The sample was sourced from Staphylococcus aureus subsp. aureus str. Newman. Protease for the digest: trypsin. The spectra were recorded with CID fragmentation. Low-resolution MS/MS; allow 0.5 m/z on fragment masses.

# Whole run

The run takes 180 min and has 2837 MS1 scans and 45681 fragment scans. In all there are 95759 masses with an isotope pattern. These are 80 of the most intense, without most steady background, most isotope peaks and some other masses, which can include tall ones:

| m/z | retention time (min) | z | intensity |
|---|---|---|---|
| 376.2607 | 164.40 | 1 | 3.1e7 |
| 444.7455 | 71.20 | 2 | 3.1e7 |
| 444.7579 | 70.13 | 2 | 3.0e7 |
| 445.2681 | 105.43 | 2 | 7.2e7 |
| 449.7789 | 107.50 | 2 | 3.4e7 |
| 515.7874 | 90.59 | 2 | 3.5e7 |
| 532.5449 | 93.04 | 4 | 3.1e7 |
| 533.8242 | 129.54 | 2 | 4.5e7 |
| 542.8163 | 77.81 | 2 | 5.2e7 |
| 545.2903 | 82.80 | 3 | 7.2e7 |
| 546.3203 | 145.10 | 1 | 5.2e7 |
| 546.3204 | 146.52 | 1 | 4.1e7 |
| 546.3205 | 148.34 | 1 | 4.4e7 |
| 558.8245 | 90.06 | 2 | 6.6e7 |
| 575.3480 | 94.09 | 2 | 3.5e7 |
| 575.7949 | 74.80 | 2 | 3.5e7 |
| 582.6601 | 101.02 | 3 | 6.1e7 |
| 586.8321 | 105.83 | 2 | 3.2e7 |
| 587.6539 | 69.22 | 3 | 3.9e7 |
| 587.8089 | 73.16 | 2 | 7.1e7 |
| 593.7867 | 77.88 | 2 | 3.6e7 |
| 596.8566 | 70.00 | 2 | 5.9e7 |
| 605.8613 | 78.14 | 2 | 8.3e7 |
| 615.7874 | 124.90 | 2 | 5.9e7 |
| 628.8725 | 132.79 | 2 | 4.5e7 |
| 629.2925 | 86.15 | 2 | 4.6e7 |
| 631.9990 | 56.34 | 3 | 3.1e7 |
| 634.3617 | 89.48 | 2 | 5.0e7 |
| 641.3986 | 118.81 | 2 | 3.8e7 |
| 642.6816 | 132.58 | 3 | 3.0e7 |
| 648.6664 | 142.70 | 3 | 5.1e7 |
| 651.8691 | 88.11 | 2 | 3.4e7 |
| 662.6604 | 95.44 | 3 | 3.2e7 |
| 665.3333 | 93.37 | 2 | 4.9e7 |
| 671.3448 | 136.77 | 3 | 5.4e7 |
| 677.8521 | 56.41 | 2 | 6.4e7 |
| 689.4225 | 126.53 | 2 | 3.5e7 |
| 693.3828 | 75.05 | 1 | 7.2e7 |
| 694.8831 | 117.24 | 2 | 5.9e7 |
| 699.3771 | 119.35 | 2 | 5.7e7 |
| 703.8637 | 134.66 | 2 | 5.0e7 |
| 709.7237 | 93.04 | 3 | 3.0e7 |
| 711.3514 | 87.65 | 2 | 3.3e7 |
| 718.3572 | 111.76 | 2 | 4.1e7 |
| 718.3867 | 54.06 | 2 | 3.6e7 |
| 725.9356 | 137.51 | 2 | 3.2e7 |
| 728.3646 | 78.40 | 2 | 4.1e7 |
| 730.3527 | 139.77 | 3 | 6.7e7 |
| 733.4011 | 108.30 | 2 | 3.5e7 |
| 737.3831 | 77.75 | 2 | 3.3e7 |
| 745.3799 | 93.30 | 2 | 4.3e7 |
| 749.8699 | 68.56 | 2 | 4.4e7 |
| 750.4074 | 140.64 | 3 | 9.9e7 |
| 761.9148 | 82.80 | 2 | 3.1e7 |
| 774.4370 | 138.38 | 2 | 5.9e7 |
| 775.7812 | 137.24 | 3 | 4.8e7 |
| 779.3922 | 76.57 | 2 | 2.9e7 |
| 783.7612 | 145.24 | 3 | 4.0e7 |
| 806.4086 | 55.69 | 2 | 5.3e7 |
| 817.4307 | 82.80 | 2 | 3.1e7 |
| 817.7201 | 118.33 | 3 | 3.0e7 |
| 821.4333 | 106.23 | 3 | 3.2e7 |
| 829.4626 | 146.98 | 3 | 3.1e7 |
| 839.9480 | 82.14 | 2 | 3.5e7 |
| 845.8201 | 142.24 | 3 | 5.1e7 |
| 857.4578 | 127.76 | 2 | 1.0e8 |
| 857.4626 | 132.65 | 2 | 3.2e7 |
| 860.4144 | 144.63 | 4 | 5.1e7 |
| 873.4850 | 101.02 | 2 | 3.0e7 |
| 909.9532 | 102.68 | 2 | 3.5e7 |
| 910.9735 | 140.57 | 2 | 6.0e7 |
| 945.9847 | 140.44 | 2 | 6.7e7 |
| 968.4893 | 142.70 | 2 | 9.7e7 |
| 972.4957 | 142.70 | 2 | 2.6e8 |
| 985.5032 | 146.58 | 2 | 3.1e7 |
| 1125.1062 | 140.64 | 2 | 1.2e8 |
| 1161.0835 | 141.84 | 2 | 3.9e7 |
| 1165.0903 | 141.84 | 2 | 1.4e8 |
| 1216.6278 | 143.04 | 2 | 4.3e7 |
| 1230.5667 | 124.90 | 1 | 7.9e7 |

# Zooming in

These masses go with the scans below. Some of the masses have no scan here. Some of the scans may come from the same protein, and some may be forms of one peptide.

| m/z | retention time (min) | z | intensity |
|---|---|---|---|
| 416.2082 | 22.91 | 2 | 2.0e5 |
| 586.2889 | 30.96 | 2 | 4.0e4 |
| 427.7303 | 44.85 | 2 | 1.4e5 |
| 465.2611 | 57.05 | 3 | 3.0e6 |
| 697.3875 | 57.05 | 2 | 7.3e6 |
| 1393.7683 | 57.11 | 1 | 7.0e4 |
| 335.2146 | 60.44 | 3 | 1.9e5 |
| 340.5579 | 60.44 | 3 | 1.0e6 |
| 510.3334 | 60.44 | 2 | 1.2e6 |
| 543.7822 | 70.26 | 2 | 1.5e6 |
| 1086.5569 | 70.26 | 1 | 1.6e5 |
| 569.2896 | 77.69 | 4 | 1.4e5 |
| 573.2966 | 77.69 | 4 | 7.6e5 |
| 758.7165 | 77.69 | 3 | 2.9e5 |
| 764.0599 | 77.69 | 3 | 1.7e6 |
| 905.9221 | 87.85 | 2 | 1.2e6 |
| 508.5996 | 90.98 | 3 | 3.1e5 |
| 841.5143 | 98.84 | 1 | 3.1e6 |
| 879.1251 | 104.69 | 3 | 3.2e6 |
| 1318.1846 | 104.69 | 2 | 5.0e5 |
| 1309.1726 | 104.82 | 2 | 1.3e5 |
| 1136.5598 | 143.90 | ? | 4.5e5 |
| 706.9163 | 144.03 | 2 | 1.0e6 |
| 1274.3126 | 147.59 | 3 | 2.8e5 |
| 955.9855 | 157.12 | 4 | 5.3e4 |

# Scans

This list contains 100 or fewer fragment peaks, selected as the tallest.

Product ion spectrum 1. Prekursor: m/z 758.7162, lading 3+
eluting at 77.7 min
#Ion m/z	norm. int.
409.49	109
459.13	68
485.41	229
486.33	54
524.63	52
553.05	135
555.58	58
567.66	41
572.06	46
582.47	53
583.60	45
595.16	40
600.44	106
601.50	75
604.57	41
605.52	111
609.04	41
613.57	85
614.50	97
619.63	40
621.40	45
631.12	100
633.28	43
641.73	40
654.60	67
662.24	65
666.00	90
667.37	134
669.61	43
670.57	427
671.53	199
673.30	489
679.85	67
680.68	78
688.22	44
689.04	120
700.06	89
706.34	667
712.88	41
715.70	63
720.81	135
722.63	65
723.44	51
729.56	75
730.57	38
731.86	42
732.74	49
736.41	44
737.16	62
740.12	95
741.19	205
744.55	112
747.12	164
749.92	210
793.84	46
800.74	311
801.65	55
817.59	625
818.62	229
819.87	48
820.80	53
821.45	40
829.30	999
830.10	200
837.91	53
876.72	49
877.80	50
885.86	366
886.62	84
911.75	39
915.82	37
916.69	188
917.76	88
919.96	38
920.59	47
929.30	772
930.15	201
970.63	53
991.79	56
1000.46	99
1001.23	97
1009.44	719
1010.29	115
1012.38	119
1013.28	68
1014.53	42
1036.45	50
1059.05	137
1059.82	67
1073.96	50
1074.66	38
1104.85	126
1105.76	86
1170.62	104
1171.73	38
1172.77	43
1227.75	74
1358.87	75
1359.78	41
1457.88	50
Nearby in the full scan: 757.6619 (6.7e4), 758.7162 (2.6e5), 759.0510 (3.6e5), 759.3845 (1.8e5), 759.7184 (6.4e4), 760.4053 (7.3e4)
Matched peaks: y5 at 485.41; y6 +K at 613.57; y7 +G at 670.57; y8 +F at 817.59; y8²⁺ at 409.49; y9 +V at 916.69; y11 +GM at 1104.85; y11²⁺ at 553.05; y13²⁺ +GV at 631.12; y16²⁺ +SHD at 800.74; y17²⁺ +G at 829.30; y18²⁺ +L at 885.86; y19²⁺ +S at 929.30; y20²⁺ +C[+57.0215] at 1009.44; y20³⁺ at 673.30; y21³⁺ +V at 706.34; y22³⁺ +T at 740.12; b12 at 1170.62; b13 +G at 1227.75; b13²⁺ at 614.50; b15 +MV at 1457.88; b15²⁺ at 729.56; b6-H2O at 600.44; b13-H2O²⁺ at 605.52; y5 iso1 at 486.33; y7 iso1 at 671.53; y8 iso1 at 818.62; y9 iso1 at 917.76; y11 iso1 at 1105.76; b12 iso1 at 1171.73
Match: GTVC[+57.0215]SLGSHDGVGMVFGKPIAGK - 99%

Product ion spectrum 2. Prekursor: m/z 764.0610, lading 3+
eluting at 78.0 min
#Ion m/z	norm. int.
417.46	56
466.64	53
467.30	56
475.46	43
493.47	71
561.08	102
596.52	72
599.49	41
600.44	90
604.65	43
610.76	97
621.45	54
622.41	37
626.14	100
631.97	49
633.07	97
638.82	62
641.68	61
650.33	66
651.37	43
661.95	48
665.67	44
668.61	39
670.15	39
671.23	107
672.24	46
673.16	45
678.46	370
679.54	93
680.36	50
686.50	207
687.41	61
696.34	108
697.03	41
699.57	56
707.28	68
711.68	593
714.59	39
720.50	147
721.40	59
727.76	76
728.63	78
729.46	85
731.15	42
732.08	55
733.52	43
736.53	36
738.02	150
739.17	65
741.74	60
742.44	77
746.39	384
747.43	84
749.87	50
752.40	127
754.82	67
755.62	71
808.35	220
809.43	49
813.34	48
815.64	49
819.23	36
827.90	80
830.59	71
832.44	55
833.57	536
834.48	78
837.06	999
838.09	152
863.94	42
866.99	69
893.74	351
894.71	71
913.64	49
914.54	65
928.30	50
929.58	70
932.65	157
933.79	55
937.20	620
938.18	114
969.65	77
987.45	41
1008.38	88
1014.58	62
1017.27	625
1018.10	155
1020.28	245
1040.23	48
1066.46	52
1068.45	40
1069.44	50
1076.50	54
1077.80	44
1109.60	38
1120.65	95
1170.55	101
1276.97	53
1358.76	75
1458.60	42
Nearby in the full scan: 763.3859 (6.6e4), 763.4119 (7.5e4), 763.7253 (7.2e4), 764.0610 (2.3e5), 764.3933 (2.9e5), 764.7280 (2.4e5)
Relative to scan 1, the neutral mass is about 16.03 Da heavier. Shared peaks include that scan's b12 and b15²⁺. Moved by the same mass, divided by the ion's charge: scan 1's y7 to 686.50, y8 to 833.57, y9 to 932.65, y11 to 1120.65, y11²⁺ to 561.08.
Matched peaks: y5 at 493.47; y7 +GK[+8.0142] at 686.50; y8 +F at 833.57; y9 +V at 932.65; y11 +GM at 1120.65; y11²⁺ at 561.08; y12²⁺ +V at 610.76; y14²⁺ +DG at 696.34; y16²⁺ +SH at 808.35; y17²⁺ +G at 837.06; y18²⁺ +L at 893.74; y19²⁺ +S at 937.20; y20²⁺ +C[+57.0215] at 1017.27; y20³⁺ at 678.46; y21³⁺ +V at 711.68; b10 at 1014.58; b12 +GV at 1170.55; b14 +GM at 1358.76; b15²⁺ +V at 729.46; b15-H2O²⁺ at 720.50; b6-H2O or b18³⁺ at 600.44; y7 iso1 at 687.41; y8 iso1 at 834.48; y9 iso1 at 933.79
Match: GTVC[+57.0215]SLGSHDGVGMVFGK[+8.0142]PIAGK[+8.0142] - 99%

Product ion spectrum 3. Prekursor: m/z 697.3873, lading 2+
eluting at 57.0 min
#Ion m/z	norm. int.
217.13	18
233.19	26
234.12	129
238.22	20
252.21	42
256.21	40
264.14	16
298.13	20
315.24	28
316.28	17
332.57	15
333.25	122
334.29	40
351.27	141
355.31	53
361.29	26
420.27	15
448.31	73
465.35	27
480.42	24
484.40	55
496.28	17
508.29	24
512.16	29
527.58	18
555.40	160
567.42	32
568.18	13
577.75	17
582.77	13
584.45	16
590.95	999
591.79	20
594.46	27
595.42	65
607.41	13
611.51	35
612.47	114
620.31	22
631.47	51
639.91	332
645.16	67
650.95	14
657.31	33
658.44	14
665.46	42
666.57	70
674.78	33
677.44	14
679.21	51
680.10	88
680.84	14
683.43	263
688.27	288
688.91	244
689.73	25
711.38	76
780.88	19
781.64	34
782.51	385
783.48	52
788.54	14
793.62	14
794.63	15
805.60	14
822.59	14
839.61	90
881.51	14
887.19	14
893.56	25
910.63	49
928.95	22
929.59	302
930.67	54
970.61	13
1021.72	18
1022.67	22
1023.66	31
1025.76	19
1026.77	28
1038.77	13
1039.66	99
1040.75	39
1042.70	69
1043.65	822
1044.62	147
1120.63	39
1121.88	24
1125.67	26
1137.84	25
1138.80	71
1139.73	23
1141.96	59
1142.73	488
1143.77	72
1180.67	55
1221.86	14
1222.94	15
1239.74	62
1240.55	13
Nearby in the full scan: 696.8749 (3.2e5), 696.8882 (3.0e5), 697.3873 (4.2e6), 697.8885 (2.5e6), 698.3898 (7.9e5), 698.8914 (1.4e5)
Matched peaks: y2 +TK[+8.0142] at 256.21; y3 +V at 355.31; y4 +E at 484.40; y5 +A at 555.40; y6 +Q at 683.43; y7 +V at 782.51; y8 +F at 929.59; y9 +N at 1043.65; y10 +V at 1142.73; y11²⁺ +K[+8.0142] at 639.91; b2 +DK[+8.0142] at 252.21; b3 +V at 351.27; b4 +N at 465.35; b5 +F at 612.47; b6 +V at 711.38; b7 +Q at 839.61; b8 +A at 910.63; b9 +E at 1039.66; b10 +V at 1138.80; b11 +T at 1239.74; y6-H2O at 665.46; y10-NH3 at 1125.67; b2-H2O at 234.12; b3-H2O at 333.25; b4-NH3 at 448.31; b5-H2O at 594.46; b5-NH3 at 595.42; b8-NH3 at 893.56; b9-NH3 at 1022.67; b10-H2O at 1120.63; precursor-H2O²⁺ at 688.27; y7 iso1 at 783.48; y8 iso1 at 930.67; b9 iso1 at 1040.75; y9 iso1 at 1044.62; b10 iso1 at 1139.73; y10 iso1 at 1143.77; b11 iso1 at 1240.55
Match: DK[+8.0142]VNFVQAEVTK[+8.0142] - 99%

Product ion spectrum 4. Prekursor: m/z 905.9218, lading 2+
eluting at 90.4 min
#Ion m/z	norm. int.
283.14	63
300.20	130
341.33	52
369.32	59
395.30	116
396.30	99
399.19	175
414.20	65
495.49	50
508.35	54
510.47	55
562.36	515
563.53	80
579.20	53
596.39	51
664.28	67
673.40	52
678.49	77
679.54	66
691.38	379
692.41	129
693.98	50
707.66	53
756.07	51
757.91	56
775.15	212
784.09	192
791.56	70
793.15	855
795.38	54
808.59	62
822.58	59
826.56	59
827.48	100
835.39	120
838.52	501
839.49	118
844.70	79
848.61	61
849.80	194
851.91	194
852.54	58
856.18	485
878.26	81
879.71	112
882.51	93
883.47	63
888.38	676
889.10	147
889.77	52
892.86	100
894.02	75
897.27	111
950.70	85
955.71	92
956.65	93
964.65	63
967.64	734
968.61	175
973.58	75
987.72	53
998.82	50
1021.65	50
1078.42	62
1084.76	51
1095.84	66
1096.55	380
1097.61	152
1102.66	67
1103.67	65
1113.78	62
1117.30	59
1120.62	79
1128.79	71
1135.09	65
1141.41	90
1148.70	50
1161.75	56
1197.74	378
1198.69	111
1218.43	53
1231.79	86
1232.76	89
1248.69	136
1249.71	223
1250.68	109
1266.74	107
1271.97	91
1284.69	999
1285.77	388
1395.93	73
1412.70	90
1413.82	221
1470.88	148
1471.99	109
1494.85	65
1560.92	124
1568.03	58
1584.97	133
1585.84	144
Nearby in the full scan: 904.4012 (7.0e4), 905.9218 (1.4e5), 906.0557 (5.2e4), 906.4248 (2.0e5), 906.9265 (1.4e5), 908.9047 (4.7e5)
Matched peaks: y2 +DR[+10.0083] at 300.20; y3 +V at 399.19; y4 +Y at 562.36; y5 +E at 691.38; y6 +F at 838.52; y7 +E at 967.64; y8 +E at 1096.55; y9 +T at 1197.74; y10 +S at 1284.69; y11 +E at 1413.82; y11²⁺ at 707.66; y12 +G at 1470.88; y13 +N at 1584.97; y13²⁺ at 793.15; y14²⁺ +L at 849.80; b3 +ILN at 341.33; b8 at 844.70; b9 +E at 973.58; b10 +F at 1120.62; b11 +E at 1249.71; b12 +Y at 1412.70; y5-H2O at 673.40; y10-H2O at 1266.74; y13-H2O²⁺ at 784.09; b5-NH3 at 510.47; b6-H2O at 596.39; b8-H2O at 826.56; b8-NH3 at 827.48; b9-H2O at 955.71; b9-NH3 at 956.65; b10-H2O at 1102.66; b11-H2O at 1231.79; b11-NH3 at 1232.76; b13-NH3 at 1494.85; precursor-H2O²⁺ at 897.27; y4 iso1 at 563.53; y5 iso1 at 692.41; y6 iso1 at 839.49; y7 iso1 at 968.61; y8 iso1 at 1097.61; y9 iso1 at 1198.69; b11 iso1 at 1250.68; y10 iso1 at 1285.77; y12 iso1 at 1471.99; y13 iso1 at 1585.84
Match: ILNGESTEEFEYVDR[+10.0083] - 99%

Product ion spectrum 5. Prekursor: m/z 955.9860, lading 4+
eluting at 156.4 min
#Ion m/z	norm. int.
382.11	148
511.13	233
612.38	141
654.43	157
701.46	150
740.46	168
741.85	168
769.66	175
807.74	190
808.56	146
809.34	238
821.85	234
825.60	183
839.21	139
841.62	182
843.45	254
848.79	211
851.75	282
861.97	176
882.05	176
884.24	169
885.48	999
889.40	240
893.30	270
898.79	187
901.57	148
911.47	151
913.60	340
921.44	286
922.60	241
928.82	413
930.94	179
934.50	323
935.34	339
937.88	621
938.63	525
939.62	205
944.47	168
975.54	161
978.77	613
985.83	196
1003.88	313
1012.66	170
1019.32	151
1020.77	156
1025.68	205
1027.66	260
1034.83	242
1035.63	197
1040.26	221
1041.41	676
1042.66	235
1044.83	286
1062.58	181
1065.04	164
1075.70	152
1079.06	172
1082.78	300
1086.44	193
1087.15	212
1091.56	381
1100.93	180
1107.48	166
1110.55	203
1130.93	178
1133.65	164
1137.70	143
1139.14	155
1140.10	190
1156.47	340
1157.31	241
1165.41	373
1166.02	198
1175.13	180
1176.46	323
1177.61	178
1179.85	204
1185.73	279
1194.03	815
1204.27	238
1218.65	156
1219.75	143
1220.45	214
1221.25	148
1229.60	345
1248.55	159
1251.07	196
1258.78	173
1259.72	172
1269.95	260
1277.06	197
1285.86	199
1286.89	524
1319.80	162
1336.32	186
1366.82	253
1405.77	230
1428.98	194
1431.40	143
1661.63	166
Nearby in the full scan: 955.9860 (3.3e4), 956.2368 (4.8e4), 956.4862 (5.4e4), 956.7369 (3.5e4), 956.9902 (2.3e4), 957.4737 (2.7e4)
Matched peaks: y17²⁺ at 1012.66; y18²⁺ +G at 1041.41; y19²⁺ +T at 1091.56; y20²⁺ +F at 1165.41; y22²⁺ +AG at 1229.60; y26³⁺ at 928.82; b12²⁺ at 654.43; b21²⁺ at 1087.15; y10-H2O at 1218.65; b10-H2O at 1133.65; y21²⁺ or b33³⁺ at 1194.03; y10-H2O iso1 at 1219.75
Match: EK[+8.0142]DDNDLSILVGGAGFTGVEFLGELTDR[+10.0083]IPELC[+57.0215]SK[+8.0142] - 65%

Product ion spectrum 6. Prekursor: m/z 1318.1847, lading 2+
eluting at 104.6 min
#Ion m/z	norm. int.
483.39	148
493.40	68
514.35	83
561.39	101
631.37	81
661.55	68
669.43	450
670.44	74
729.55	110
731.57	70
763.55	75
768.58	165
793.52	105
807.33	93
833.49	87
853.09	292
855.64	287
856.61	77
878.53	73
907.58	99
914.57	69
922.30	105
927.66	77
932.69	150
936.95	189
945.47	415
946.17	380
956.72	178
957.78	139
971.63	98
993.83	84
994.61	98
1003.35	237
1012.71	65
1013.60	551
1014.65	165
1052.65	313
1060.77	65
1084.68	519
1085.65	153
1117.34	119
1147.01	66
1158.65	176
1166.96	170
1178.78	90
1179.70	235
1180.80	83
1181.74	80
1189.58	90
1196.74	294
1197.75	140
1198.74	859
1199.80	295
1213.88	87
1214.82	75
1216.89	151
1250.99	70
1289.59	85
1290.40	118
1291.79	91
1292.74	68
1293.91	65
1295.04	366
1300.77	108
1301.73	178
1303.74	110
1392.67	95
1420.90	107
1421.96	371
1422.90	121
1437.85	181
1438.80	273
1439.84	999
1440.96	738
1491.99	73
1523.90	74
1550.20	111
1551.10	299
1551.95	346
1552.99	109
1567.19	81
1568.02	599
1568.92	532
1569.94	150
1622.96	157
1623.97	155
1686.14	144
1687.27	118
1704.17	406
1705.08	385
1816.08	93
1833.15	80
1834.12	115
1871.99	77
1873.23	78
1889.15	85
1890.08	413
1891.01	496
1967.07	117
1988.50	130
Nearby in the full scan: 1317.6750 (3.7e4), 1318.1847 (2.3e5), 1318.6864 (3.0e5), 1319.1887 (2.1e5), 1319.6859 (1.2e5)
Matched peaks: y5 at 483.39; y6 +W at 669.43; y7 +V at 768.58; y8 +S at 855.64; y9 +T at 956.72; y10 +G at 1013.60; y11 +A at 1084.68; y12 +N at 1198.74; y14 +QL at 1439.84; y15 +Q at 1568.02; y16 +K[+8.0142] at 1704.17; y17 +E at 1833.15; y18 +G at 1890.08; y18²⁺ at 945.47; y19²⁺ +D at 1003.35; y20²⁺ +V at 1052.65; y21²⁺ +E at 1117.34; y22²⁺ +V at 1166.96; b6 at 631.37; b9 +DGE at 932.69; b11 +K[+8.0142]Q at 1196.74; b13 +QL at 1437.85; b14 +N at 1551.95; b15 +A at 1622.96; b19 at 1967.07; y17-NH3 at 1816.08; y18-H2O at 1871.99; b5-H2O at 514.35; b9-H2O at 914.57; b11-H2O at 1178.78; b11-NH3 at 1179.70; b13-NH3 at 1420.90; a14 at 1523.90; y6 iso1 at 670.44; y8 iso1 at 856.61; y9 iso1 at 957.78; y10 iso1 at 1014.65; y11 iso1 at 1085.65; b11-NH3 iso1 at 1180.80; b11 iso1 at 1197.75; y12 iso1 at 1199.80; y14 iso1 at 1440.96; b14 iso1 at 1552.99; y15 iso1 at 1568.92; b15 iso1 at 1623.97; y16 iso1 at 1705.08; y18 iso1 at 1891.01
Match: GFVVEVDGEK[+8.0142]QQLNAGTSVWAAGVR[+10.0083] - 99%

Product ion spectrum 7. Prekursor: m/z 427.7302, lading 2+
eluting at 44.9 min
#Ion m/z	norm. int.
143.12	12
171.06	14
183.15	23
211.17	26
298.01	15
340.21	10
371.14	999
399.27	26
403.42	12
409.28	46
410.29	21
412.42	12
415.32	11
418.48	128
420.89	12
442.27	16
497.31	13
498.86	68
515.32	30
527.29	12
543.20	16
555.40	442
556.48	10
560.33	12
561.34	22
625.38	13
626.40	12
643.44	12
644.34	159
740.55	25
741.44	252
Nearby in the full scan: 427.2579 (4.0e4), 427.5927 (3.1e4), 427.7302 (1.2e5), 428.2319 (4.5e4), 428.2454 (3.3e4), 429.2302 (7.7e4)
Matched peaks: y4 at 515.32; y5 +E at 644.34; y6 +P at 741.44; y6²⁺ at 371.14; b2 +IP at 211.17; a2 at 183.15; precursor-H2O²⁺ at 418.48
Match: IPELC[+57.0215]SK[+8.0142] - 95%

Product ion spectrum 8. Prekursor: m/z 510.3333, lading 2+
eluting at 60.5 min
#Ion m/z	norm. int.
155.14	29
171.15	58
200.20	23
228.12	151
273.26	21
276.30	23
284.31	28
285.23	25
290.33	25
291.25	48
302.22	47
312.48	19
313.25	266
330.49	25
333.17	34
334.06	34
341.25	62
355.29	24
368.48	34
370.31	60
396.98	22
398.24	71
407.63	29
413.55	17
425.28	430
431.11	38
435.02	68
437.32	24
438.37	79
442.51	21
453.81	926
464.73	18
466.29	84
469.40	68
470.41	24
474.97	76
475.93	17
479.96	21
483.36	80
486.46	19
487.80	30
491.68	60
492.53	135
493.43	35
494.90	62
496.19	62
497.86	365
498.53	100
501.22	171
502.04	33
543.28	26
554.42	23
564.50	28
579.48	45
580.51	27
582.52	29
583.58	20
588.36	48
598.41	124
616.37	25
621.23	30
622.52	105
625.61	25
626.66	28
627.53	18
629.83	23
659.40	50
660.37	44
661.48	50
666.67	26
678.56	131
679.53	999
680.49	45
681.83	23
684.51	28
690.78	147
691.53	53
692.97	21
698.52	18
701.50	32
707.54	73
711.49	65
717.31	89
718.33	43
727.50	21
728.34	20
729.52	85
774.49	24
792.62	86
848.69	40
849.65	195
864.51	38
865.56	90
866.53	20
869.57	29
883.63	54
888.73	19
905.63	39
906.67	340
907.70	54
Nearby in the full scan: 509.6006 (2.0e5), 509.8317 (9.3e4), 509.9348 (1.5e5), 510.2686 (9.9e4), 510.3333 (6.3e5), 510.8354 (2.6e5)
Matched peaks: y1 +K[+8.0142] at 155.14; y2 +K[+8.0142] at 291.25; y3 +F at 438.37; y5 +LA at 622.52; y6 +G at 679.53; y7 +I at 792.62; y8 +G at 849.65; y8²⁺ at 425.28; y9 +G at 906.67; y9²⁺ at 453.81; b2 +IG at 171.15; b3 +G at 228.12; b4 +I at 341.25; b5 +G at 398.24; b7 +LA at 582.52; b8 +F at 729.52; b9 +K[+8.0142] at 865.56; y2-H2O at 273.26; b7-H2O at 564.50; b8-H2O at 711.49; b9-NH3 at 848.69; a3 at 200.20; a4 at 313.25; a6 at 483.36; precursor-H2O²⁺ at 501.22; y6 iso1 at 680.49; b9 iso1 at 866.53; y9 iso1 at 907.70
Match: IGGIGLAFK[+8.0142]K[+8.0142] - 99%

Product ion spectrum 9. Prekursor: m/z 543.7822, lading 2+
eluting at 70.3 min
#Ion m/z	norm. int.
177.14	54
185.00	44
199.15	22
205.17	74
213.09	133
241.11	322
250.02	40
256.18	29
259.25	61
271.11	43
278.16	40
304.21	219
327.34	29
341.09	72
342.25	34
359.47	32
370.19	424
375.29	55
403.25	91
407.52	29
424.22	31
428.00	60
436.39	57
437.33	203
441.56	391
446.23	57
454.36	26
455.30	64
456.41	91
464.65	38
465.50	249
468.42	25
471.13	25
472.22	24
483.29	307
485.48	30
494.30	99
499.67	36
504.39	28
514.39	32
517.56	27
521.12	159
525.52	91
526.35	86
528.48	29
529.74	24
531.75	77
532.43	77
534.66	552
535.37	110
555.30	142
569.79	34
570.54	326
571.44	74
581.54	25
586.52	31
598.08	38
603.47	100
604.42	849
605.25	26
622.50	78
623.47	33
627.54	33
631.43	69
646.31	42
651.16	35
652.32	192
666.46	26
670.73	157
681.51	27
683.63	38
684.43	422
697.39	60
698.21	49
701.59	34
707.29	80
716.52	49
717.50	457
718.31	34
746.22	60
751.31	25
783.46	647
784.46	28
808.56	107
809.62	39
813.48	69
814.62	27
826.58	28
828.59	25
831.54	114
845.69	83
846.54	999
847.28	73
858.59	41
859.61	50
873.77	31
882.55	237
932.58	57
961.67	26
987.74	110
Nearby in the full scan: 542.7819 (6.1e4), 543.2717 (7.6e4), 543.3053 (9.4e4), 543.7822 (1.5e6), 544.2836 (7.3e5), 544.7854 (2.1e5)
Matched peaks: y4 at 456.41; y5 +V at 555.30; y6 +E at 684.43; y7 +V at 783.46; y8 +V at 882.55; b2 +GF at 205.17; b3 +V at 304.21; b4 +V at 403.25; b5 +E at 532.43; b6 +V at 631.43; b9 +DGE at 932.58; y6-H2O at 666.46; b5-H2O at 514.39; a2 at 177.14; a4 at 375.29; precursor-H2O²⁺ at 534.66; y7 iso1 at 784.46
Match: GFVVEVDGEK[+8.0142] - 99%

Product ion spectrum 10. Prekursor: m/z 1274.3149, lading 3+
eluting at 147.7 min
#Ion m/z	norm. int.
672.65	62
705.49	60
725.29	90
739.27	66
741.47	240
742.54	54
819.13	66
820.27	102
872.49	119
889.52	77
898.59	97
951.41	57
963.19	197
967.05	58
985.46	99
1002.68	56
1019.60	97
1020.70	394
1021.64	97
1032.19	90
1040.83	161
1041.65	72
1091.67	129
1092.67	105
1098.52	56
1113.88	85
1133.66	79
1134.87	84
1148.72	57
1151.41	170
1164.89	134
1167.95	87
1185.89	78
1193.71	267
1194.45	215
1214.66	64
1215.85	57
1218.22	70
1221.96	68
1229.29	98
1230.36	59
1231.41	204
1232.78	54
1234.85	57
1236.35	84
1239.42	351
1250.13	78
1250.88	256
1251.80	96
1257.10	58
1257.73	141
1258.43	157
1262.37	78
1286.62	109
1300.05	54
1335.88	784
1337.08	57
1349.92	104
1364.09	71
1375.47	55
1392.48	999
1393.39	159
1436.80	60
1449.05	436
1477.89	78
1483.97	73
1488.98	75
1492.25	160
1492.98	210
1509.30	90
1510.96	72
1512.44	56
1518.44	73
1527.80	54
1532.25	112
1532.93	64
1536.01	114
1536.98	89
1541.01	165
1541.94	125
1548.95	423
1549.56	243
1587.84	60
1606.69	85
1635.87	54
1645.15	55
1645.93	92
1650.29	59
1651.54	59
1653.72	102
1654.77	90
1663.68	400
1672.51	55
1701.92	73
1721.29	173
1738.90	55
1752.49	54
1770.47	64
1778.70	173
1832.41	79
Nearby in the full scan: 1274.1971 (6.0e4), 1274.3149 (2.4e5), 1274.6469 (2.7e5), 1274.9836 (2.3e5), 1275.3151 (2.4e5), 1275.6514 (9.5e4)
Matched peaks: y6 at 741.47; y8 +R[+10.0083]I at 1020.70; y11 +LTD at 1349.92; y13 +GE at 1536.01; y15²⁺ +FL at 898.59; y16²⁺ +E at 963.19; y19²⁺ +TGV at 1091.67; y21²⁺ +GF at 1193.71; y22²⁺ +A at 1229.29; y23²⁺ +G at 1257.73; y24²⁺ +G at 1286.62; y25²⁺ +V at 1335.88; y26²⁺ +L at 1392.48; y27²⁺ +I at 1449.05; y28²⁺ +S at 1492.25; y29²⁺ +L at 1548.95; y30²⁺ +D at 1606.69; y31²⁺ +N at 1663.68; y32²⁺ +D at 1721.29; y33²⁺ +D at 1778.70; b6 at 725.29; b11 at 1250.88; b29²⁺ at 1541.01; y8-H2O at 1002.68; b10-H2O at 1133.66; b11-H2O at 1232.78; y6 iso1 at 742.54; y8 iso1 at 1021.64; b11 iso1 at 1251.80; y13 iso1 at 1536.98
Match: EK[+8.0142]DDNDLSILVGGAGFTGVEFLGELTDR[+10.0083]IPELC[+57.0215]SK[+8.0142] - 99%

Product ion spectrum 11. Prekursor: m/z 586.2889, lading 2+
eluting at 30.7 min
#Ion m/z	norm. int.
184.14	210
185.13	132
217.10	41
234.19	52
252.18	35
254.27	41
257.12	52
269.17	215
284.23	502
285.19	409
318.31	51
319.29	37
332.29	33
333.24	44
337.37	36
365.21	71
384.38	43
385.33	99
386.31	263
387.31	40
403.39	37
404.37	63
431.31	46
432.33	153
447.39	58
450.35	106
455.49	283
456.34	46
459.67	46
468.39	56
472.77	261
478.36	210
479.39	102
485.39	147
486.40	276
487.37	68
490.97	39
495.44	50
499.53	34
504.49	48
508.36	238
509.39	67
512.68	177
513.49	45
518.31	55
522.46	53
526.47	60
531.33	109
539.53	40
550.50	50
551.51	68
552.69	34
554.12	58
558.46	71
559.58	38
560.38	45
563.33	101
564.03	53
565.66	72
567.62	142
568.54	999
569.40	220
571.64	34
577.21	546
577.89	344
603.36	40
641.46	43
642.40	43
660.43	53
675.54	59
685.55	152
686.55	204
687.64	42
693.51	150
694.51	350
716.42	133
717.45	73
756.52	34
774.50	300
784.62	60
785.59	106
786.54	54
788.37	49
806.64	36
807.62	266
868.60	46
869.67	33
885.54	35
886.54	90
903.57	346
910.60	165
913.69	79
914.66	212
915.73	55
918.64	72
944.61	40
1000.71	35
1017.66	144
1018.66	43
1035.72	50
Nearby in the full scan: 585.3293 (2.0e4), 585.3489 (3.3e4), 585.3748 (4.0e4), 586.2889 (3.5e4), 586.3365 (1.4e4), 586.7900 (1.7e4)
Matched peaks: y2 +NK[+8.0142] at 269.17; y3 +D at 384.38; y4 +F at 531.33; y5 +E at 660.43; y6 +N at 774.50; y7 +K[+8.0142] at 910.60; b5 at 641.46; b7 +FD at 903.57; b8 +N at 1017.66; y5-H2O at 642.40; y6-H2O at 756.52; b4-NH3 at 495.44; b7-H2O at 885.54; b7-NH3 at 886.54; a2 at 234.19; precursor-H2O²⁺ at 577.21; b8 iso1 at 1018.66
Match: FNK[+8.0142]NEFDNK[+8.0142] - 99%

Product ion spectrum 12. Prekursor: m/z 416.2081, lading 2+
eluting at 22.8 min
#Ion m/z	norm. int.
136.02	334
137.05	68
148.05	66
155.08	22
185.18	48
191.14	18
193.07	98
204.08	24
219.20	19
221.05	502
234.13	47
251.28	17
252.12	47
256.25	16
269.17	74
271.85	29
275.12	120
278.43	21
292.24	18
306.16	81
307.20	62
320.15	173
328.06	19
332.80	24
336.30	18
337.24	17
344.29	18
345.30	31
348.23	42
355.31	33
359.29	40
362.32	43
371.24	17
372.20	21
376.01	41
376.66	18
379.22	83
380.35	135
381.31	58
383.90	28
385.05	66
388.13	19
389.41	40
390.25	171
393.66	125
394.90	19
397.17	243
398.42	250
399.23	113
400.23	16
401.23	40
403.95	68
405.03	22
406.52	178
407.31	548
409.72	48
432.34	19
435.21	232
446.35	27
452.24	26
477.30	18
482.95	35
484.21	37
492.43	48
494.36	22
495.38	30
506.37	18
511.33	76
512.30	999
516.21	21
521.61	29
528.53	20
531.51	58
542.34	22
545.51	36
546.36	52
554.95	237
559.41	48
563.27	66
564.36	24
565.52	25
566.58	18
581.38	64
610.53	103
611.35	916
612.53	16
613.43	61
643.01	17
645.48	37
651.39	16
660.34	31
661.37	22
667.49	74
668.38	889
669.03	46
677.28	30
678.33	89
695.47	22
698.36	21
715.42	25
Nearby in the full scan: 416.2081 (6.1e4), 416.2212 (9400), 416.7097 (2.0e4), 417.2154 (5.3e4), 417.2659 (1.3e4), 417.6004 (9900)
Matched peaks: y1 +K[+8.0142] at 155.08; y2 +N at 269.17; y3 +Q at 397.17; y4 +D at 512.30; y5 +V at 611.35; y5²⁺ at 306.16; y6 +G at 668.38; b2 +YG at 221.05; b3 +V at 320.15; b4 +D at 435.21; b5 +Q at 563.27; b6 +N at 677.28; y2-NH3 at 252.12; y3-H2O at 379.22; b6-NH3 at 660.34; a2 at 193.07; precursor-H2O²⁺ at 407.31; b5 iso1 at 564.36; y5 iso1 at 612.53
Match: YGVDQNK[+8.0142] - 99%

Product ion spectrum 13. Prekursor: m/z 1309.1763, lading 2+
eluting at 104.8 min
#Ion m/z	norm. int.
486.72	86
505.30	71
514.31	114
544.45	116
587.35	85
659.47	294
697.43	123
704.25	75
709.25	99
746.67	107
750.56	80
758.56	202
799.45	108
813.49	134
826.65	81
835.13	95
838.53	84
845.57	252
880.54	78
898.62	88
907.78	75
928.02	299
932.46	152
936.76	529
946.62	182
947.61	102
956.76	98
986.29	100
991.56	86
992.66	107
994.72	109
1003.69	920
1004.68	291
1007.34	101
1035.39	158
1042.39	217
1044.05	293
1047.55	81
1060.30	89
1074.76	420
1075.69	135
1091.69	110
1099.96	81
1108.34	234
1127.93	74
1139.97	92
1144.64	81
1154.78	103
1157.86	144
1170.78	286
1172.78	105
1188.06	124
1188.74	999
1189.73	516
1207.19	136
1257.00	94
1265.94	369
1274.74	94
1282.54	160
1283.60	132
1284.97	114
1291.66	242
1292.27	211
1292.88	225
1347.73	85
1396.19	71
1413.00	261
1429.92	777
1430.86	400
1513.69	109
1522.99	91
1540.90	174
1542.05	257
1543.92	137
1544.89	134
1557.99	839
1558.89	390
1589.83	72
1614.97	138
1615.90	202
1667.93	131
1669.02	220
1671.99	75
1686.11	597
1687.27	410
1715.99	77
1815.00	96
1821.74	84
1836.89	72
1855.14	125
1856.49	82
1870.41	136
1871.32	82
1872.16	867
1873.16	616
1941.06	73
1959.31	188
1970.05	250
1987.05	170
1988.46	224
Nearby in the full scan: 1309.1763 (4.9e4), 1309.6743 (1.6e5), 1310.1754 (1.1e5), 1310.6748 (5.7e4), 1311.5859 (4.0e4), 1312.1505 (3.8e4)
Compared with scan 6, this peptide measures about 18.02 Da lighter. Shared peaks include that scan's b9. Shifted by that mass, divided by the ion's charge: scan 6's y16 to 1686.11, y17 to 1815.00, y18 to 1872.16, y18²⁺ to 936.76, y21²⁺ to 1108.34.
Matched peaks: y6 at 659.47; y7 +V at 758.56; y8 +S at 845.57; y9 +T at 946.62; y10 +G at 1003.69; y11 +A at 1074.76; y14 +QLN at 1429.92; y15 +Q at 1557.99; y16 +K at 1686.11; y17 +E at 1815.00; y18 +G at 1872.16; y18²⁺ at 936.76; y19 +D at 1987.05; y21²⁺ +EV at 1108.34; y22²⁺ +V at 1157.86; b7 at 746.67; b9 +GE at 932.46; b14 at 1543.92; b15 +A at 1614.97; b16 +G at 1671.99; y15-NH3 at 1540.90; y16-NH3 at 1669.02; y18-NH3 at 1855.14; b19-H2O at 1941.06; b11-H2O or y12-H2O at 1170.78; y12 or b11 at 1188.74; y9 iso1 at 947.61; y10 iso1 at 1004.68; y11 iso1 at 1075.69; y14 iso1 at 1430.86; b14 iso1 at 1544.89; y15 iso1 at 1558.89; y16 iso1 at 1687.27; y18 iso1 at 1873.16
Match: GFVVEVDGEKQQLNAGTSVWAAGVR - 99%

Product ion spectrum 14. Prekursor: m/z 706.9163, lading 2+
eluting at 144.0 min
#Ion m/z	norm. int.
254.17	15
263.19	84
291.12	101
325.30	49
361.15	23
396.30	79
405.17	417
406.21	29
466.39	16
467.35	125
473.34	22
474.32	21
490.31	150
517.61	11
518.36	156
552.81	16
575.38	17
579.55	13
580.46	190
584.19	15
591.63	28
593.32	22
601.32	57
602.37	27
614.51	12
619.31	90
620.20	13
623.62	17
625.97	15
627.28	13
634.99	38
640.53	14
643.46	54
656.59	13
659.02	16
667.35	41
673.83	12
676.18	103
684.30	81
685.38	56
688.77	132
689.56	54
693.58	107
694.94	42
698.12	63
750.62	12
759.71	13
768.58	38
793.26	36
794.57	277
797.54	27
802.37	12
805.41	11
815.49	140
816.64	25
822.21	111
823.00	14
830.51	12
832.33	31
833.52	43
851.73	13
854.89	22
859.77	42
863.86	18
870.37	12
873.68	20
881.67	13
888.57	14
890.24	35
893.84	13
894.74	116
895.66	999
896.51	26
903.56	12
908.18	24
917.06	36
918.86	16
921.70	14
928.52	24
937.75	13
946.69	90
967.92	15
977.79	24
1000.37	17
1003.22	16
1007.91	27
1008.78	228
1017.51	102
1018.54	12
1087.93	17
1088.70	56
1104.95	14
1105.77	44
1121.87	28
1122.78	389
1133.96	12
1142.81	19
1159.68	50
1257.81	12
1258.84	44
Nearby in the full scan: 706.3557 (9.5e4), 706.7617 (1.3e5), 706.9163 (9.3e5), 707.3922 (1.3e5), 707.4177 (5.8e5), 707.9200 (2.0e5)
Matched peaks: none made
Match: unknown

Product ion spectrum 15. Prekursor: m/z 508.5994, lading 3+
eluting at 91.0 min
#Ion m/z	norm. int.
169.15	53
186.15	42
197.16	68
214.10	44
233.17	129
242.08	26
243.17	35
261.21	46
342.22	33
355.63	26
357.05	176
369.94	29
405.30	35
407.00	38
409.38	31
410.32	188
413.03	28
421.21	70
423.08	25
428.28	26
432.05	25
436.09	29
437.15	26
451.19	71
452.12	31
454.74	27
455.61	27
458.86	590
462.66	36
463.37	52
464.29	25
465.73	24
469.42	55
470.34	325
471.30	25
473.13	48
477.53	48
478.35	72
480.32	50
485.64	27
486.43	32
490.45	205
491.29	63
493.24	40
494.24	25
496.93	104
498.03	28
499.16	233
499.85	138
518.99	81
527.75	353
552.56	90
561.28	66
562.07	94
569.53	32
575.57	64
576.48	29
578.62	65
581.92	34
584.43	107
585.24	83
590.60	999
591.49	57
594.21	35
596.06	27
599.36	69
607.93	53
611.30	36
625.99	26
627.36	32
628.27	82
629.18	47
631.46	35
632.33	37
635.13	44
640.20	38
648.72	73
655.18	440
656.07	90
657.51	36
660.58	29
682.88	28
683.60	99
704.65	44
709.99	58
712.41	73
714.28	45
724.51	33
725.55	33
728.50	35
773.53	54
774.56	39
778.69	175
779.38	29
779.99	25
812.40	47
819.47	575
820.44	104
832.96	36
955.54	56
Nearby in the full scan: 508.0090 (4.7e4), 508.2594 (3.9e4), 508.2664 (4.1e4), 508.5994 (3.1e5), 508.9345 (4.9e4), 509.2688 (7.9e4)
Matched peaks: y4 at 470.34; y5 +V at 569.53; y6 +N at 683.60; y7 +E at 812.40; b5 at 599.36; b6 +I at 712.41; b8 +EN at 955.54; b10²⁺ +VI at 584.43; b6²⁺ or y3 at 357.05; b9-H2O²⁺ or y9-NH3²⁺ at 518.99; b9²⁺ or y9²⁺ at 527.75
Match: DHAFQIENVITAR[+10.0083] - 99%

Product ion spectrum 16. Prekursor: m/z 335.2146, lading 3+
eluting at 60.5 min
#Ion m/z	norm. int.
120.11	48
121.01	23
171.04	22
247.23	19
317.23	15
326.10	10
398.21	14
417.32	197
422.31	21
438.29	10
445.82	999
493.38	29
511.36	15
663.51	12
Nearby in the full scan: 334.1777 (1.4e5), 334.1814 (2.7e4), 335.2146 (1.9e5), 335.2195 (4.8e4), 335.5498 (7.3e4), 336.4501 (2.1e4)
Relative to scan 8, this peptide measures about 16.03 Da lighter. The peaks in common include that scan's b2 and b5. Moved by the same mass, divided by the ion's charge: that scan's y3 to 422.31, y6 to 663.51, y8²⁺ to 417.32, y9²⁺ to 445.82.
Matched peaks: y3 +FKK at 422.31; y6 +GLA at 663.51; y8²⁺ +GI at 417.32; y9²⁺ +G at 445.82; b2 +IG at 171.04; b5 +GIG at 398.21; b6 +L at 511.36; imm(F) at 120.11
Match: IGGIGLAFKK - 99%

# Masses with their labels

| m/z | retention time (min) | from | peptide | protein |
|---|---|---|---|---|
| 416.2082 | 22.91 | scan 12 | YGVDQNK[+8.0142] | SAV0941 |
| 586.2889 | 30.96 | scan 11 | FNK[+8.0142]NEFDNK[+8.0142] | truB |
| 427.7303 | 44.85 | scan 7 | IPELC[+57.0215]SK[+8.0142] | SAV0941 |
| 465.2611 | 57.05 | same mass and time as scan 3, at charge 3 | DK[+8.0142]VNFVQAEVTK[+8.0142] | SAV0941 |
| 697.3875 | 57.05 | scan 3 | DK[+8.0142]VNFVQAEVTK[+8.0142] | SAV0941 |
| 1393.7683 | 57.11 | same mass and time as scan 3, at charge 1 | DK[+8.0142]VNFVQAEVTK[+8.0142] | SAV0941 |
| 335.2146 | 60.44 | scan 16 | IGGIGLAFKK | SAV0941 |
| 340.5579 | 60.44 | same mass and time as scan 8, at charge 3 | IGGIGLAFK[+8.0142]K[+8.0142] | SAV0941 |
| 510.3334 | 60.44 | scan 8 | IGGIGLAFK[+8.0142]K[+8.0142] | SAV0941 |
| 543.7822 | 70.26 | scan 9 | GFVVEVDGEK[+8.0142] | SAV0941 |
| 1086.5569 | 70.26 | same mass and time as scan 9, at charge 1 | GFVVEVDGEK[+8.0142] | SAV0941 |
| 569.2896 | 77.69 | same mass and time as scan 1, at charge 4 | GTVC[+57.0215]SLGSHDGVGMVFGKPIAGK | SAV0941 |
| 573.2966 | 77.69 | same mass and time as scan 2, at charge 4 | GTVC[+57.0215]SLGSHDGVGMVFGK[+8.0142]PIAGK[+8.0142] | SAV0941 |
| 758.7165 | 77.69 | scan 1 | GTVC[+57.0215]SLGSHDGVGMVFGKPIAGK | SAV0941 |
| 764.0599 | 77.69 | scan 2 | GTVC[+57.0215]SLGSHDGVGMVFGK[+8.0142]PIAGK[+8.0142] | SAV0941 |
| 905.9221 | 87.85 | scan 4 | ILNGESTEEFEYVDR[+10.0083] | SAV0941 |
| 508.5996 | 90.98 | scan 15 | DHAFQIENVITAR[+10.0083] | SAV0941 |
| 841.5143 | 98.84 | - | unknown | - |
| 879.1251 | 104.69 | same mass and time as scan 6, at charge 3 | GFVVEVDGEK[+8.0142]QQLNAGTSVWAAGVR[+10.0083] | SAV0941 |
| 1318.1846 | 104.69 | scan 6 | GFVVEVDGEK[+8.0142]QQLNAGTSVWAAGVR[+10.0083] | SAV0941 |
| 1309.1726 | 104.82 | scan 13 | GFVVEVDGEKQQLNAGTSVWAAGVR | SAV0941 |
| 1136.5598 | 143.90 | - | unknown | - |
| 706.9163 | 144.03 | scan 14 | unknown | - |
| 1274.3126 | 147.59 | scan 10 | EK[+8.0142]DDNDLSILVGGAGFTGVEFLGELTDR[+10.0083]IPELC[+57.0215]SK[+8.0142] | SAV0941 |
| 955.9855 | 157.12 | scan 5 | EK[+8.0142]DDNDLSILVGGAGFTGVEFLGELTDR[+10.0083]IPELC[+57.0215]SK[+8.0142] (uncertain) | SAV0941, if the peptide is right |

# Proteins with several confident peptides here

- Scans 1, 2, 3, 4, 6, 7, 8, 9, 10, 12, 13, 15 and 16: 10 peptides of Type II NADH:quinone oxidoreductase (SAV0941, Q99VE0). These scans cover residues 74-85, 123-135, 153-194, 242-266, 336-373 and 390-399 of its 402 residues. Scan 5 may belong here too.